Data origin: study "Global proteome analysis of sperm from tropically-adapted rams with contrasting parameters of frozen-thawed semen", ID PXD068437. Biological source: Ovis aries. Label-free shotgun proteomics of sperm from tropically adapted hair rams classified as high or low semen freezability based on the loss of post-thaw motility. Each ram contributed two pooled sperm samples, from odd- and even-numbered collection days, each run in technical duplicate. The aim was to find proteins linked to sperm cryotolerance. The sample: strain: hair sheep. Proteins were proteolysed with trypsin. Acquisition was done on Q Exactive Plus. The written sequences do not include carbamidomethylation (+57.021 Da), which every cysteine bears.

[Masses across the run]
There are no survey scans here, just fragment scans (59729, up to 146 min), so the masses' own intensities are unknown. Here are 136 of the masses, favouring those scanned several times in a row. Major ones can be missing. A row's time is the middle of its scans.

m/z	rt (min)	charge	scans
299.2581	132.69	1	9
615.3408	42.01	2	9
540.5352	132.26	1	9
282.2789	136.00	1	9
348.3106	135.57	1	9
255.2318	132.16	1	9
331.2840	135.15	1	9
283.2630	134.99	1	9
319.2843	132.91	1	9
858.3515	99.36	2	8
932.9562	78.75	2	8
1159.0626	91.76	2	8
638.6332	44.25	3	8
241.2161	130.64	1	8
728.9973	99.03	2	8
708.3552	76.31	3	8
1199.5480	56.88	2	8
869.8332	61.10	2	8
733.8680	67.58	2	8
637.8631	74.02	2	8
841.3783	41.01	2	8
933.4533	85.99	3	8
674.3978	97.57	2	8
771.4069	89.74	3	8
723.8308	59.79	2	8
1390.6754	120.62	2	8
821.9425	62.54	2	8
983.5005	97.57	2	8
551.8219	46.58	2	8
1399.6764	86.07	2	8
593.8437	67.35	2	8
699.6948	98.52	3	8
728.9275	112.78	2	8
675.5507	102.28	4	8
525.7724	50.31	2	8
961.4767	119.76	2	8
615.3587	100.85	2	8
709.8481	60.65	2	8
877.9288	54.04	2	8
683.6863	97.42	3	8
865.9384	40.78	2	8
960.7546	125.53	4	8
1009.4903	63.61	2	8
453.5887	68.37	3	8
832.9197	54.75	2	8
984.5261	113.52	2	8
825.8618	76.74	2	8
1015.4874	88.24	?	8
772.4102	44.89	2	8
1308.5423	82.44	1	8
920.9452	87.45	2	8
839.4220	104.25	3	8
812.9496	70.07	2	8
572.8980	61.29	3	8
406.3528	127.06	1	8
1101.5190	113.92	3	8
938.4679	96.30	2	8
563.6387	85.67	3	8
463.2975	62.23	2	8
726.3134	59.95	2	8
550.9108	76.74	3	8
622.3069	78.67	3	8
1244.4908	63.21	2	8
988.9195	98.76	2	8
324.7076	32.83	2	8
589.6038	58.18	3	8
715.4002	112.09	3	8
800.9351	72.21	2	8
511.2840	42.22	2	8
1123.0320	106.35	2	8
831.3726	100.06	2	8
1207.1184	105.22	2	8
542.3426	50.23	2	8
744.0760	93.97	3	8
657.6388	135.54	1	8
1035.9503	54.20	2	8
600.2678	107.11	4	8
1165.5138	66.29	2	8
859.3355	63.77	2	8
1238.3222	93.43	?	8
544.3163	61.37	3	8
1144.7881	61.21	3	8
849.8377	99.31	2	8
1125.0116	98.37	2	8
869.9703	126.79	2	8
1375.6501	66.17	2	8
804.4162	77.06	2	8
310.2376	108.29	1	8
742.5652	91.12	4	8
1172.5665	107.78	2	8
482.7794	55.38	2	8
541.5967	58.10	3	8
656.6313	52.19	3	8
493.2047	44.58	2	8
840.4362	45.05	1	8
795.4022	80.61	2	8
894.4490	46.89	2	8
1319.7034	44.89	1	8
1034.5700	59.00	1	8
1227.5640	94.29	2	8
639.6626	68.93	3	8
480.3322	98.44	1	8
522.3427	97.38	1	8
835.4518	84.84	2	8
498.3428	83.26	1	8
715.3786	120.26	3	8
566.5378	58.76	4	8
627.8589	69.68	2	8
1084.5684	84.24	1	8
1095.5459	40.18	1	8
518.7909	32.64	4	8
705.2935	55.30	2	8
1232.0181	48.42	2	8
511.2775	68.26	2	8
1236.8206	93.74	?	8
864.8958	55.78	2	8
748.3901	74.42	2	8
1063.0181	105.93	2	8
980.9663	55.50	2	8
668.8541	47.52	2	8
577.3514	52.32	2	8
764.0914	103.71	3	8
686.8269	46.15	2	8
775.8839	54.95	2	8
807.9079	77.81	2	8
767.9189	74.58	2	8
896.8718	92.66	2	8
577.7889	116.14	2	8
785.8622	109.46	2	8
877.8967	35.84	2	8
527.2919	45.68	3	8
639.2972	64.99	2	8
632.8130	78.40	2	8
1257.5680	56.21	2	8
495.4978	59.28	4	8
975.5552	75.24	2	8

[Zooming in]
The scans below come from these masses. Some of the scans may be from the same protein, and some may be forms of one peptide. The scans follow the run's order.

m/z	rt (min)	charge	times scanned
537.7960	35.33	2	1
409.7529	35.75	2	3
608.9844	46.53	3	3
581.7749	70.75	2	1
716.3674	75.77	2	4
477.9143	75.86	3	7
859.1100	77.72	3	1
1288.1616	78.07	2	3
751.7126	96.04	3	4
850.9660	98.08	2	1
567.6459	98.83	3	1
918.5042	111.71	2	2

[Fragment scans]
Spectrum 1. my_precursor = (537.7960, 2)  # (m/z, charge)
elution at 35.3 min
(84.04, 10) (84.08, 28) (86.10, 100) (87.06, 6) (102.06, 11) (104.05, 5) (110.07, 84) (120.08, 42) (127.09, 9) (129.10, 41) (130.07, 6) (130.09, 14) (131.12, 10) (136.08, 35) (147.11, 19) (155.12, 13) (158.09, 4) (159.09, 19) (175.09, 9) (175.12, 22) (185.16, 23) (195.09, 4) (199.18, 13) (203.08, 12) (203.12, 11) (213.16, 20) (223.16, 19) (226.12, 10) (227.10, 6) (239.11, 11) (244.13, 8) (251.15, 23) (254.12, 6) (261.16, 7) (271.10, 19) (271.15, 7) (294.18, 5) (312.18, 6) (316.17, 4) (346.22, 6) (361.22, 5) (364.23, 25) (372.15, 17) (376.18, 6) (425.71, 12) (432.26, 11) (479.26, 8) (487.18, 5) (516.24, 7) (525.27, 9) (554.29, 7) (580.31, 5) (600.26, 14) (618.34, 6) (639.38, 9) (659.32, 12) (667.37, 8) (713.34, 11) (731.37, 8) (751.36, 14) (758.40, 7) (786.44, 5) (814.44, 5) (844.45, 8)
Best hit: NRPWIFNK
Posterior probability: 0.75
Source protein: Fibronectin type III domain containing 8 (FNDC8, A0AC11C2K9), if the peptide is right
Fragment annotation:
147.11 y1
261.16 y2
271.15 b2
554.29 b4
667.37 b5
814.44 b6
129.10 y1-H2O
130.09 y1-NH3
244.13 y2-NH3
254.12 b2-NH3
87.06 a1
639.38 a5
786.44 a6
84.08 imm(K-NH3)
86.10 imm(L/I)
120.08 imm(F)
159.09 imm(W)

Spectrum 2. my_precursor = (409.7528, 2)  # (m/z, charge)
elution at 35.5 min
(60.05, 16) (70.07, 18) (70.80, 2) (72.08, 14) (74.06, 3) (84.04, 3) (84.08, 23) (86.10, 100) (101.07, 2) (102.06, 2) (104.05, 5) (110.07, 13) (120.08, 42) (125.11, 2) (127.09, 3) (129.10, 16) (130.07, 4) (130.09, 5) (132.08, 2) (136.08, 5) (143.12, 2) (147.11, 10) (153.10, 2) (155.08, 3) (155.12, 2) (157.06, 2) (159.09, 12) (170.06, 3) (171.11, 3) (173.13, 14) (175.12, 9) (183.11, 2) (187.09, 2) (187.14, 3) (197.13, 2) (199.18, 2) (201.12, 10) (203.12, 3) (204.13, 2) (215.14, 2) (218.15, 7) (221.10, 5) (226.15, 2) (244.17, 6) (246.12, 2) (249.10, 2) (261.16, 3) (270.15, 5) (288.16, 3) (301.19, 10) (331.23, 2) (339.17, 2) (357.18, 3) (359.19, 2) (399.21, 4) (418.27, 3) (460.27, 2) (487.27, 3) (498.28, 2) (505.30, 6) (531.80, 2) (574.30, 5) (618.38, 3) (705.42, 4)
Best hit: LSLSSIAK
Posterior probability: 0.99
Source protein: Fibronectin type III domain containing 8 (FNDC8, A0AC11C2K9)
Fragment annotation:
147.11 y1
218.15 y2
331.23 y3
418.27 y4
505.30 y5
618.38 y6
705.42 y7
201.12 b2
129.10 y1-H2O
130.09 y1-NH3
183.11 b2-H2O
173.13 a2
270.15 int(SLS-H2O)
288.16 int(SLS)
359.19 int(SSIA)
60.05 imm(S)
84.08 imm(K-NH3)
86.10 imm(L/I)

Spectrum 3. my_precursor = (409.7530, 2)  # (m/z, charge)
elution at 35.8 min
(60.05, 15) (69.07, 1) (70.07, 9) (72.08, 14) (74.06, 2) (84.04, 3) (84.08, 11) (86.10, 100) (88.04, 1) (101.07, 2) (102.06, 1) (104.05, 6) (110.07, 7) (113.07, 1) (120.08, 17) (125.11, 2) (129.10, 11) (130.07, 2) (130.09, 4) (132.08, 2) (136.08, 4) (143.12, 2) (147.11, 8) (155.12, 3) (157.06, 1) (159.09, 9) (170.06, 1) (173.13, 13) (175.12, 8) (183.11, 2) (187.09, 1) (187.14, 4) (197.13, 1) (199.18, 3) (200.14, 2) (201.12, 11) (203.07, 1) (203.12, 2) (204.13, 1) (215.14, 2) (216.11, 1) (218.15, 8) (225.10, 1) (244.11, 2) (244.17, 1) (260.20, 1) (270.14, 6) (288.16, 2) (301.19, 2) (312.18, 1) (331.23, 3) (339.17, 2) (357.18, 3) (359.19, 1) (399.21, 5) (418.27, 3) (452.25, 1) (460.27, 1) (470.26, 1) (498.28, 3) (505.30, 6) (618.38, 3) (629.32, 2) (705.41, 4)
The same precursor as scan 2 and at about the same time. The peaks in common include scan 2's b2, y1, y2, y3, y4, y5, y6 and y7.
Best hit: LSLSSIAK
Posterior probability: 0.99
Source protein: Fibronectin type III domain containing 8 (FNDC8, A0AC11C2K9)
Fragment annotation:
147.11 y1
218.15 y2
331.23 y3
418.27 y4
505.30 y5
618.38 y6
705.41 y7
201.12 b2
129.10 y1-H2O
130.09 y1-NH3
200.14 y2-H2O
183.11 b2-H2O
470.26 b5-H2O
173.13 a2
270.14 int(SLS-H2O)
288.16 int(SLS)
359.19 int(SSIA)
60.05 imm(S)
84.08 imm(K-NH3)
86.10 imm(L/I)

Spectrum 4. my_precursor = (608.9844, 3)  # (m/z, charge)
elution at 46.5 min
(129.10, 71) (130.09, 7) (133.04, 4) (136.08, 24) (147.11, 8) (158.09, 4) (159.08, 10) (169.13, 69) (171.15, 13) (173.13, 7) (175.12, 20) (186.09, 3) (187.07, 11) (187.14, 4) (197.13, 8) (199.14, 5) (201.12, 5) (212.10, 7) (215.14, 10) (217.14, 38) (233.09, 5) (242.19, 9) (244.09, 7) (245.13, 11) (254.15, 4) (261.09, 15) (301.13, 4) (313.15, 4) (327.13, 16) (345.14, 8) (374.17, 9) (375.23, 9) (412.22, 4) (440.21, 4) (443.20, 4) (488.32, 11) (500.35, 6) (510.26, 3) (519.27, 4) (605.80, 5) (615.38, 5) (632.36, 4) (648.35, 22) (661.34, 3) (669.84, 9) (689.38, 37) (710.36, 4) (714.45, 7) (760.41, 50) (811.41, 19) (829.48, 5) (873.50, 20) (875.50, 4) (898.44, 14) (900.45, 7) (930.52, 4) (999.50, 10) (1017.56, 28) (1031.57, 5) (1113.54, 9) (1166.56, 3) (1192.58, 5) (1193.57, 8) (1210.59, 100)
Best hit: LMELKPNTSYCLTVR
Posterior probability: 0.99
Source protein: Fibronectin type III domain containing 8 (FNDC8, A0AC11C2K9)
Fragment annotation:
175.12 y1
375.23 y3
488.32 y4
648.35 y5
811.41 y6
898.44 y7
999.50 y8
1113.54 y9
1210.59 y10
605.80 y10(2+)
669.84 y11(2+)
245.13 b2
374.17 b3
158.09 y1-NH3
1192.58 y10-H2O
1193.57 y10-NH3
661.34 y11-NH3(2+)
217.14 a2
313.15 int(PNT)
133.04 imm(C(cam))
136.08 imm(Y)

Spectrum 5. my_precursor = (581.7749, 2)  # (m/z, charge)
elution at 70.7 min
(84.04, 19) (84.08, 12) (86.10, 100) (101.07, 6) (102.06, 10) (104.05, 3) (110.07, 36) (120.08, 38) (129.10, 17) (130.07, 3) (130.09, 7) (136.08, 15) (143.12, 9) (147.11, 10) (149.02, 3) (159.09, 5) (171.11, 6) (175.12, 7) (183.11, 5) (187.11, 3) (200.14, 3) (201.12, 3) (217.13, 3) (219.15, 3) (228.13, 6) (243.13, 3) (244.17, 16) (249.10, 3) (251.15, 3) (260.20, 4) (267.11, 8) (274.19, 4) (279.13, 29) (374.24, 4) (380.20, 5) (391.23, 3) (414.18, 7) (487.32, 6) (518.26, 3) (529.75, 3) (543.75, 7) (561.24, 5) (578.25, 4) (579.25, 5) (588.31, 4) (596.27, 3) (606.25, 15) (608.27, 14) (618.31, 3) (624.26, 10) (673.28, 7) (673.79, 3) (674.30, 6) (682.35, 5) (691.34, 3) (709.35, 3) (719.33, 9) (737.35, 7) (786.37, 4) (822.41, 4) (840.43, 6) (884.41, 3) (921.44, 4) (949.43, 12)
Best hit: no confident match

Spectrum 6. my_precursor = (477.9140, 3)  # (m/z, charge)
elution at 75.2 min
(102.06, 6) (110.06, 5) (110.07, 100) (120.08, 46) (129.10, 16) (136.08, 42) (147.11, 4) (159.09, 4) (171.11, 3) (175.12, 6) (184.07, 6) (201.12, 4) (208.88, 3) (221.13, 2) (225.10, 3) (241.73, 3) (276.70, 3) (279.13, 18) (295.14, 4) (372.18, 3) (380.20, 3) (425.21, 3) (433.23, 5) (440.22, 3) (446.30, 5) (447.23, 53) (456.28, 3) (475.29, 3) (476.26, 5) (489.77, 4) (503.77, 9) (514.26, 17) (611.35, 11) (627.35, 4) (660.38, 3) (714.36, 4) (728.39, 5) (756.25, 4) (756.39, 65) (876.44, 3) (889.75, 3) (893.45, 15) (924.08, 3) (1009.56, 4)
Best hit: RLEDLEHLFPY
Posterior probability: 0.99
Source protein: Fibronectin type III domain containing 8 (FNDC8, A0AC11C2K9)
Fragment annotation:
279.13 y2
514.26 b4
627.35 b5
756.39 b6
893.45 b7
447.23 b7(2+)
503.77 b8(2+)
728.39 a6
380.20 int(LEH)
102.06 imm(E)
110.07 imm(H)
120.08 imm(F)
136.08 imm(Y)

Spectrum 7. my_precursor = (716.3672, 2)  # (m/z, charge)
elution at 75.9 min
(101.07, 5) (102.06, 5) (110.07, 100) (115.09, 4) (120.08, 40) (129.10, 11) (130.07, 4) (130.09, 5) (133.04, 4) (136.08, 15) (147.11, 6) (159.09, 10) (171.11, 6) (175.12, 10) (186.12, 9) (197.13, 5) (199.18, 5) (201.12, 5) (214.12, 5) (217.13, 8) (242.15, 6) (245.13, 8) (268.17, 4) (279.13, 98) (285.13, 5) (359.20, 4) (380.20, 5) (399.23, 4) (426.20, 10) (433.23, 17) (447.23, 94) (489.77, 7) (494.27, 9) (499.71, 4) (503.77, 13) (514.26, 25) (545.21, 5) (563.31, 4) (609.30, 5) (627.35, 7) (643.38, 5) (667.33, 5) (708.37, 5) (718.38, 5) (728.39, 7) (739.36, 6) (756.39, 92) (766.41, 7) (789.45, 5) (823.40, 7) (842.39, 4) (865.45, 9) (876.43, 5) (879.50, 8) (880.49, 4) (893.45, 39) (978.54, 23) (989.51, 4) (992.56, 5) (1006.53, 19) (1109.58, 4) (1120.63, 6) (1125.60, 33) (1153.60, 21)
Same neutral mass as scan 6, in a different charge state. Shared peaks include that scan's b4, b5, b6, b7, b7(2+), b8(2+) and y2.
Best hit: RLEDLEHLFPY
Posterior probability: 0.99
Source protein: Fibronectin type III domain containing 8 (FNDC8, A0AC11C2K9)
Fragment annotation:
279.13 y2
426.20 y3
399.23 b3
514.26 b4
627.35 b5
756.39 b6
893.45 b7
447.23 b7(2+)
1006.53 b8
503.77 b8(2+)
1153.60 b9
739.36 b6-NH3
989.51 b8-NH3
728.39 a6
865.45 a7
978.54 a8
1125.60 a9
217.13 int(FP-CO)
245.13 int(FP)
380.20 int(LEH)
102.06 imm(E)
110.07 imm(H)
120.08 imm(F)
136.08 imm(Y)

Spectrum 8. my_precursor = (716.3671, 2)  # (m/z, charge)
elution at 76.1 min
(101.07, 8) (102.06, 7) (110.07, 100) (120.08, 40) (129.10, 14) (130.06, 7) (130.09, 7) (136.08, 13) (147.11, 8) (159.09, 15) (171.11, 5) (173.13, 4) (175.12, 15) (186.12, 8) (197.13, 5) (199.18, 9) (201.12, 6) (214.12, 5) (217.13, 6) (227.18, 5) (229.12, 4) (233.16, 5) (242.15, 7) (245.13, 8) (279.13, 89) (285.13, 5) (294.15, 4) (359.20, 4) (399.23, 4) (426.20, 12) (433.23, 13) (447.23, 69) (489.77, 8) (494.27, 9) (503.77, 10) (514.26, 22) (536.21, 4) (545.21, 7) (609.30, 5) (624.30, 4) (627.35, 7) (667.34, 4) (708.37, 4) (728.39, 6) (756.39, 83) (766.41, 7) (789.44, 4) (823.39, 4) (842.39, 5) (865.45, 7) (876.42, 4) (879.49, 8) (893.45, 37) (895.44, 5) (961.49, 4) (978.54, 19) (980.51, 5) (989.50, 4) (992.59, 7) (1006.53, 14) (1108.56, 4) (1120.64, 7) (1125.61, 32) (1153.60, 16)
The same precursor as scan 7 and at about the same time. Shared peaks include scan 7's b6, b7, b7(2+), b8, b8(2+), b9, y2 and y3.
Best hit: RLEDLEHLFPY
Posterior probability: 0.99
Source protein: Fibronectin type III domain containing 8 (FNDC8, A0AC11C2K9)
Fragment annotation:
279.13 y2
426.20 y3
399.23 b3
514.26 b4
627.35 b5
756.39 b6
893.45 b7
447.23 b7(2+)
1006.53 b8
503.77 b8(2+)
1153.60 b9
876.42 b7-NH3
989.50 b8-NH3
728.39 a6
865.45 a7
978.54 a8
1125.61 a9
201.12 int(DL-CO)
217.13 int(FP-CO)
229.12 int(DL)
245.13 int(FP)
102.06 imm(E)
110.07 imm(H)
120.08 imm(F)
136.08 imm(Y)

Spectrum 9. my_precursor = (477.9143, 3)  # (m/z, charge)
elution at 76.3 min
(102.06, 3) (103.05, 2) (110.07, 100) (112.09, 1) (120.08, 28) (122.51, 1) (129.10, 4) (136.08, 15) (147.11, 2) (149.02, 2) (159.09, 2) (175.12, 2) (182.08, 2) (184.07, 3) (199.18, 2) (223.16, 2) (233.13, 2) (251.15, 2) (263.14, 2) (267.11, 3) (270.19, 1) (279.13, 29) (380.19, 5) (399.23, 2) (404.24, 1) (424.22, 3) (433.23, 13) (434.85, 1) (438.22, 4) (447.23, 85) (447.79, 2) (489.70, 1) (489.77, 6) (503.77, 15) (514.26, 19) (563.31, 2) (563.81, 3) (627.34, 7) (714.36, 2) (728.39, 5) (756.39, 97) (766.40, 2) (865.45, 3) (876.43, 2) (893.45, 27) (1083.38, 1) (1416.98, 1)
The same precursor as scan 6. The peaks in common include that scan's b4, b5, b6, b7, b7(2+), b8(2+) and y2.
Best hit: RLEDLEHLFPY
Posterior probability: 0.99
Source protein: Fibronectin type III domain containing 8 (FNDC8, A0AC11C2K9)
Fragment annotation:
182.08 y1
279.13 y2
270.19 b2
399.23 b3
514.26 b4
627.34 b5
756.39 b6
893.45 b7
447.23 b7(2+)
503.77 b8(2+)
438.22 b7-H2O(2+)
728.39 a6
865.45 a7
223.16 int(HL-CO)
251.15 int(HL)
267.11 int(EH)
380.19 int(LEH)
102.06 imm(E)
110.07 imm(H)
112.09 imm(R-NH3)
120.08 imm(F)
136.08 imm(Y)

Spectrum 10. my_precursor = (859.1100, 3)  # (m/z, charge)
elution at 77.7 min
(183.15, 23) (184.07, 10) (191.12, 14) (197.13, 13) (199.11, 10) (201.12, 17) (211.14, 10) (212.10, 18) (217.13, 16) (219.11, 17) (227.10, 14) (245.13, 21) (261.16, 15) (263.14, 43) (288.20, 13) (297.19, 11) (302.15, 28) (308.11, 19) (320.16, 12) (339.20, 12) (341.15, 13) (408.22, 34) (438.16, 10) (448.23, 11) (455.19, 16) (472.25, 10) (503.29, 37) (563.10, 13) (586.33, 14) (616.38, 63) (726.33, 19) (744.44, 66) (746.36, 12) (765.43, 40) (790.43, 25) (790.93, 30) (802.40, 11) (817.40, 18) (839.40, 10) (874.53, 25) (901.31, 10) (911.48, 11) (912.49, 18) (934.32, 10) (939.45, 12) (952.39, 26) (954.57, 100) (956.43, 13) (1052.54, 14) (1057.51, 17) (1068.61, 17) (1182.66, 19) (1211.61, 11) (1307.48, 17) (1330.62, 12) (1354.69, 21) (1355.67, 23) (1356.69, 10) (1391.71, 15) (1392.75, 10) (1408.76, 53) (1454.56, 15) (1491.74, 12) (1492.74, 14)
Best hit: FATVATDLNSFPENNPIQITVQR
Posterior probability: 0.90
Source protein: Fibronectin type III domain containing 8 (FNDC8, A0AC11C2K9)
Fragment annotation:
503.29 y4
616.38 y5
744.44 y6
954.57 y8
1068.61 y9
1182.66 y10
1408.76 y12
219.11 b2
320.16 b3
302.15 b3-H2O
472.25 b5-H2O
191.12 a2
339.20 int(PIQ)
341.15 int(PEN)
455.19 int(PENN)

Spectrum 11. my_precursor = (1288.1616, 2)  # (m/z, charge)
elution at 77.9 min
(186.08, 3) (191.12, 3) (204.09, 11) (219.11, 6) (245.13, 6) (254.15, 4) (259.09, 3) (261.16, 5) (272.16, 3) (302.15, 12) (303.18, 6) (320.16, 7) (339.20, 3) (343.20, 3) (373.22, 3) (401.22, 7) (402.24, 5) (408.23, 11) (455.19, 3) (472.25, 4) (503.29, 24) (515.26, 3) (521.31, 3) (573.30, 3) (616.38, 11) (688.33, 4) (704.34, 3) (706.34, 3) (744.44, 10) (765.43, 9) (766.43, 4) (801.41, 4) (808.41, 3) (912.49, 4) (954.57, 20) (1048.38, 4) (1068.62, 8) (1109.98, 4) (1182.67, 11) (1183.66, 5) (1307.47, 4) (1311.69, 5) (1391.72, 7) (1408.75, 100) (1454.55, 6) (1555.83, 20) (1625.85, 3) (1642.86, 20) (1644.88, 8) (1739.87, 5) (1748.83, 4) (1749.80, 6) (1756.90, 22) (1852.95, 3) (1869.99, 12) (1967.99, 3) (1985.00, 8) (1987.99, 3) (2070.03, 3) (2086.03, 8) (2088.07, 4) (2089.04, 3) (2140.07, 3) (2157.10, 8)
Same neutral mass as scan 10, in a different charge state and at about the same time. Shared peaks include scan 10's b3, y4, y5, y6, y8, y9, y10 and y12.
Best hit: FATVATDLNSFPENNPIQITVQR
Posterior probability: 0.99
Source protein: Fibronectin type III domain containing 8 (FNDC8, A0AC11C2K9)
Fragment annotation:
303.18 y2
402.24 y3
503.29 y4
616.38 y5
744.44 y6
954.57 y8
1068.62 y9
1182.67 y10
1311.69 y11
1408.75 y12
1555.83 y13
1642.86 y14
1756.90 y15
1869.99 y16
1985.00 y17
2086.03 y18
2157.10 y19
219.11 b2
320.16 b3
706.34 b7
1391.72 y12-NH3
1625.85 y14-NH3
1739.87 y15-NH3
1852.95 y16-NH3
1967.99 y17-NH3
2140.07 y19-NH3
302.15 b3-H2O
401.22 b4-H2O
472.25 b5-H2O
573.30 b6-H2O
688.33 b7-H2O
801.41 b8-H2O
191.12 a2
245.13 int(FP)
254.15 int(ATV-H2O)
272.16 int(ATV)
339.20 int(PIQ)
343.20 int(QIT)
455.19 int(PENN)

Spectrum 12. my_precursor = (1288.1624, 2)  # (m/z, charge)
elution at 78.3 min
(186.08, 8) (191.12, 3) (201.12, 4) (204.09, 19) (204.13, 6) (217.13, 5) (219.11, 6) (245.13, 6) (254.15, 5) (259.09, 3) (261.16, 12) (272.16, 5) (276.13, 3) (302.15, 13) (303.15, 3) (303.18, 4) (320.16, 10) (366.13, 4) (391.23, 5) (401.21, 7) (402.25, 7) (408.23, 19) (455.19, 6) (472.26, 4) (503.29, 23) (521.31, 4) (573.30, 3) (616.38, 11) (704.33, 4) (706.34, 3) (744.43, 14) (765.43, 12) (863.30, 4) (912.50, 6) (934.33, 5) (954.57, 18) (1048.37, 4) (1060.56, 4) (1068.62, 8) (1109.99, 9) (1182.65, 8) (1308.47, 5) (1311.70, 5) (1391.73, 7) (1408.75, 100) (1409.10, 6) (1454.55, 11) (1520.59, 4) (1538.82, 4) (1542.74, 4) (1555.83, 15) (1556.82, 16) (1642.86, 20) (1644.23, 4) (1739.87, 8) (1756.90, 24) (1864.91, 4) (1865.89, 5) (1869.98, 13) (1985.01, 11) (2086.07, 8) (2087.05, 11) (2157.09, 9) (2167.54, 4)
Same precursor as scan 11 and at about the same time. Recurring here: scan 11's y12, y13, y14, y15, y16, y17, y18 and y19.
Best hit: FATVATDLNSFPENNPIQITVQR
Posterior probability: 0.99
Source protein: Fibronectin type III domain containing 8 (FNDC8, A0AC11C2K9)
Fragment annotation:
303.18 y2
402.25 y3
503.29 y4
616.38 y5
744.43 y6
954.57 y8
1068.62 y9
1182.65 y10
1311.70 y11
1408.75 y12
1555.83 y13
1642.86 y14
1756.90 y15
1869.98 y16
1985.01 y17
2086.07 y18
2157.09 y19
219.11 b2
320.16 b3
706.34 b7
1391.73 y12-NH3
1739.87 y15-NH3
302.15 b3-H2O
401.21 b4-H2O
472.26 b5-H2O
573.30 b6-H2O
191.12 a2
201.12 int(TV)
217.13 int(FP-CO)
245.13 int(FP)
254.15 int(ATV-H2O)
272.16 int(ATV)
455.19 int(PENN)
1556.82 y13 M+1

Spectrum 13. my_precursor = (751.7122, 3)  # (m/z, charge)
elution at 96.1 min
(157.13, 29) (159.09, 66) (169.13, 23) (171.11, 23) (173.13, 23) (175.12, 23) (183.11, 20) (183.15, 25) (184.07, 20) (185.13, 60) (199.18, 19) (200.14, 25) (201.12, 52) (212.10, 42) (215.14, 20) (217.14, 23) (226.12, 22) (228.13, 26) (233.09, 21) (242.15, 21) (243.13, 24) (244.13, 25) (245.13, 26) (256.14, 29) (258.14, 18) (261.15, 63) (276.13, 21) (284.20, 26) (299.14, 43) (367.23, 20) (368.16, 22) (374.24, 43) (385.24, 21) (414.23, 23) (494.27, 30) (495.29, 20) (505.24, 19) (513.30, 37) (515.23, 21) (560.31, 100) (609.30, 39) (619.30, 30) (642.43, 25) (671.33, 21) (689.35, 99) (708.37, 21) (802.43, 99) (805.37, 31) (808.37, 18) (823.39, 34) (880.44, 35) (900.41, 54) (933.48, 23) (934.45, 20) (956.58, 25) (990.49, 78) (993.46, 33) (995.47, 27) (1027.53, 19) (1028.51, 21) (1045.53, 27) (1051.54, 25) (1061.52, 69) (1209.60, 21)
Best hit: LAVTQPNSSFFAGMLEGELNK
Posterior probability: 0.99
Source protein: Fibronectin type III domain containing 8 (FNDC8, A0AC11C2K9)
Fragment annotation:
261.15 y2
374.24 y3
560.31 y5
689.35 y6
802.43 y7
933.48 y8
990.49 y9
1061.52 y10
185.13 b2
284.20 b3
385.24 b4
513.30 b5
1045.53 b10
244.13 y2-NH3
671.33 y6-H2O
367.23 b4-H2O
495.29 b5-H2O
880.44 b9-H2O
1027.53 b10-H2O
1028.51 b10-NH3
157.13 a2
171.11 int(AV)
173.13 int(VT-CO)
183.11 int(VT-H2O)
200.14 int(LN-CO)
201.12 int(VT)
212.10 int(PN)
215.14 int(LE-CO)
217.14 int(ML-CO)
226.12 int(QP)
228.13 int(LN)
243.13 int(LE)
245.13 int(ML)
276.13 int(FAG)
299.14 int(PNS)

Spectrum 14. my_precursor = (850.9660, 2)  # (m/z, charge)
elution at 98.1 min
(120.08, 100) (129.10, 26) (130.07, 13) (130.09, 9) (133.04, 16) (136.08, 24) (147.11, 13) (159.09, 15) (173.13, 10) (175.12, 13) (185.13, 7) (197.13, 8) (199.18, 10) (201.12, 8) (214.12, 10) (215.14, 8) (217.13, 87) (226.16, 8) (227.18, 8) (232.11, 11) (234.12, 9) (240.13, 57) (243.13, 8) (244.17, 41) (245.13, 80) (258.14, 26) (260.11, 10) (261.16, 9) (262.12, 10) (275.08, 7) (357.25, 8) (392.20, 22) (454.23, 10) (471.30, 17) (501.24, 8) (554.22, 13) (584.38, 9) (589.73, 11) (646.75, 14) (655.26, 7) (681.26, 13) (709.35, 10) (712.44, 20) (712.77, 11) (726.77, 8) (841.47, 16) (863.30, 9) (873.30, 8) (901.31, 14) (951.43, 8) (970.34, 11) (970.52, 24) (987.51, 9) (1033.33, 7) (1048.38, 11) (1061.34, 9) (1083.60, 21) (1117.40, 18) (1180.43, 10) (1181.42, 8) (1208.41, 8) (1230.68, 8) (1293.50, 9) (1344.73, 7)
Best hit: GSLVNFLEEGAINLPK
Posterior probability: 0.99
Source protein: Fibronectin type III domain containing 8 (FNDC8, A0AC11C2K9)
Fragment annotation:
147.11 y1
244.17 y2
357.25 y3
471.30 y4
584.38 y5
712.44 y7
841.47 y8
970.52 y9
1083.60 y10
1230.68 y11
1344.73 y12
258.14 b3
129.10 y1-H2O
130.09 y1-NH3
226.16 y2-H2O
240.13 b3-H2O
454.23 b5-NH3
120.08 imm(F)

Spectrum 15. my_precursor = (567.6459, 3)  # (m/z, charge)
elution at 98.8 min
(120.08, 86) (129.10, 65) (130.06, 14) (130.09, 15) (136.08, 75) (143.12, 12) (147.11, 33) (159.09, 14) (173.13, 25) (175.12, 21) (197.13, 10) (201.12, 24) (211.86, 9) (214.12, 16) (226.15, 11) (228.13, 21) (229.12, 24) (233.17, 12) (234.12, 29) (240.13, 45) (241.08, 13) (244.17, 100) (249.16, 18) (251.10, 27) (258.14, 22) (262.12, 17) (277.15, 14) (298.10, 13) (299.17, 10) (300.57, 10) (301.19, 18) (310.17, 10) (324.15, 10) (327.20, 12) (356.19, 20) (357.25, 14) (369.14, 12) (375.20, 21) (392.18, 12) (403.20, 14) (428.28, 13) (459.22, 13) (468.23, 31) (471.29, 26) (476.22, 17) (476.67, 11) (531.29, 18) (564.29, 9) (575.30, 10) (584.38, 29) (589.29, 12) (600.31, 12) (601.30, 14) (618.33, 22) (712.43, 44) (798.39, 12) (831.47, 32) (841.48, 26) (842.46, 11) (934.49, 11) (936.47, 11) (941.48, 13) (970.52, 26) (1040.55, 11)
Same neutral mass as scan 14, at another charge. Recurring here: scan 14's y1, y2, y3, y4, y5, y7, y8 and y9.
Best hit: GSLVNFLEEGAINLPK
Posterior probability: 0.99
Source protein: Fibronectin type III domain containing 8 (FNDC8, A0AC11C2K9)
Fragment annotation:
147.11 y1
244.17 y2
357.25 y3
471.29 y4
584.38 y5
712.43 y7
841.48 y8
970.52 y9
258.14 b3
618.33 b6
129.10 y1-H2O
130.09 y1-NH3
226.15 y2-H2O
240.13 b3-H2O
600.31 b6-H2O
601.30 b6-NH3
299.17 int(AIN)
327.20 int(LVN)
356.19 int(GAIN)
375.20 int(NFL)
120.08 imm(F)

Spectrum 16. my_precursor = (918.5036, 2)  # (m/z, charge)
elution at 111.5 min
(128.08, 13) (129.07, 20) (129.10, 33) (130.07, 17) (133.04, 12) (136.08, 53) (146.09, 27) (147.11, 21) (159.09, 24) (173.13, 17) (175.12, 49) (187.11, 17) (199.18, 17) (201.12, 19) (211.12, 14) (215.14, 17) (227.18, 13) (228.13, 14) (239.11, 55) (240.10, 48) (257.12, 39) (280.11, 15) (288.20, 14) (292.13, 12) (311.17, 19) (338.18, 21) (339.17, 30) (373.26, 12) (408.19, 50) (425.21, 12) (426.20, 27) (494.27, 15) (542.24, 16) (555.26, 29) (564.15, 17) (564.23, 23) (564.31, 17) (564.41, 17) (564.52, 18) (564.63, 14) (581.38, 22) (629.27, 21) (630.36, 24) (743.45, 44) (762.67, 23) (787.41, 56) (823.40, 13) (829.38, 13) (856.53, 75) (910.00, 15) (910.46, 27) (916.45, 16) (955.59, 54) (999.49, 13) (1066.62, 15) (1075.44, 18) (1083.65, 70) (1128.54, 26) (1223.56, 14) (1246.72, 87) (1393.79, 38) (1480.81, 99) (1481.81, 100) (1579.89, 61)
Best hit: QQVSFYQVLLQEVVR
Posterior probability: 0.99
Source protein: Fibronectin type III domain containing 8 (FNDC8, A0AC11C2K9)
Fragment annotation:
175.12 y1
373.26 y3
630.36 y5
743.45 y6
856.53 y7
955.59 y8
1083.65 y9
1246.72 y10
1393.79 y11
1480.81 y12
1579.89 y13
257.12 b2
1066.62 y9-NH3
239.11 b2-H2O
240.10 b2-NH3
338.18 b3-H2O
339.17 b3-NH3
425.21 b4-H2O
426.20 b4-NH3
187.11 int(VS)
199.18 int(LL-CO)
227.18 int(LL)
228.13 int(QV)
292.13 int(YQ)
136.08 imm(Y)
1481.81 y12 M+1

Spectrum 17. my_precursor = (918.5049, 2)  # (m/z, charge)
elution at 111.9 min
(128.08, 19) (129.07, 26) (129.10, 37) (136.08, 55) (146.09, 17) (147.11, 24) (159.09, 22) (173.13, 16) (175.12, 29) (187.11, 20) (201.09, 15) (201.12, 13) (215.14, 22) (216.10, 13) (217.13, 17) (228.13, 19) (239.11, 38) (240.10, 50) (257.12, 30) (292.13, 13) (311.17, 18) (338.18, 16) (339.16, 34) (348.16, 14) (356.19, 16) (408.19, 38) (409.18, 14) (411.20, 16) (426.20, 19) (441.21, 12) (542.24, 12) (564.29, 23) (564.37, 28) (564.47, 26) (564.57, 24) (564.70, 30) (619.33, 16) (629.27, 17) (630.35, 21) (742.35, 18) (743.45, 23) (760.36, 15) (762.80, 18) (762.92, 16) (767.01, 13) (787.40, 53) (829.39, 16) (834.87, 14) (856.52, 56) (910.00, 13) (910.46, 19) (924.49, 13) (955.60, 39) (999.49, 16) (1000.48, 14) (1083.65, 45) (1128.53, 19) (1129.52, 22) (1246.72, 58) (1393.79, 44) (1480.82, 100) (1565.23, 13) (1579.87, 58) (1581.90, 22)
Same precursor as scan 16 and at about the same time. Shared peaks include scan 16's y6, y7, y8, y9, y10, y11, y12 and y13.
Best hit: QQVSFYQVLLQEVVR
Posterior probability: 0.99
Source protein: Fibronectin type III domain containing 8 (FNDC8, A0AC11C2K9)
Fragment annotation:
175.12 y1
630.35 y5
743.45 y6
856.52 y7
955.60 y8
1083.65 y9
1246.72 y10
1393.79 y11
1480.82 y12
1579.87 y13
257.12 b2
356.19 b3
239.11 b2-H2O
240.10 b2-NH3
338.18 b3-H2O
339.16 b3-NH3
426.20 b4-NH3
910.00 prec-NH3(2+)
187.11 int(VS)
228.13 int(QV)
292.13 int(YQ)
136.08 imm(Y)

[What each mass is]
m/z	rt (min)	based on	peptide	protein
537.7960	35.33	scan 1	NRPWIFNK (uncertain)	FNDC8, if the peptide is right
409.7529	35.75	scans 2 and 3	LSLSSIAK	FNDC8
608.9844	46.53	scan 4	LMELKPNTSYCLTVR	FNDC8
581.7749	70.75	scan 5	no label	-
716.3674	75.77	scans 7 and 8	RLEDLEHLFPY	FNDC8
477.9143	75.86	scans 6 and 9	RLEDLEHLFPY	FNDC8
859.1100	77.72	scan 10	FATVATDLNSFPENNPIQITVQR	FNDC8
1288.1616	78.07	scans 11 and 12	FATVATDLNSFPENNPIQITVQR	FNDC8
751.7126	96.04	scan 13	LAVTQPNSSFFAGMLEGELNK	FNDC8
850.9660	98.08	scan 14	GSLVNFLEEGAINLPK	FNDC8
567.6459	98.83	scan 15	GSLVNFLEEGAINLPK	FNDC8
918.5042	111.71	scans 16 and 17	QQVSFYQVLLQEVVR	FNDC8

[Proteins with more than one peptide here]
- Scans 2, 3, 4, 6, 7, 8, 9, 10, 11, 12, 13, 14, 15, 16 and 17: 7 peptides of Fibronectin type III domain containing 8 (FNDC8, A0AC11C2K9). These scans cover residues 56-71, 100-128, 202-216, 242-256, 272-294 and 311-321 of its 321 residues. Scan 1 may belong here too.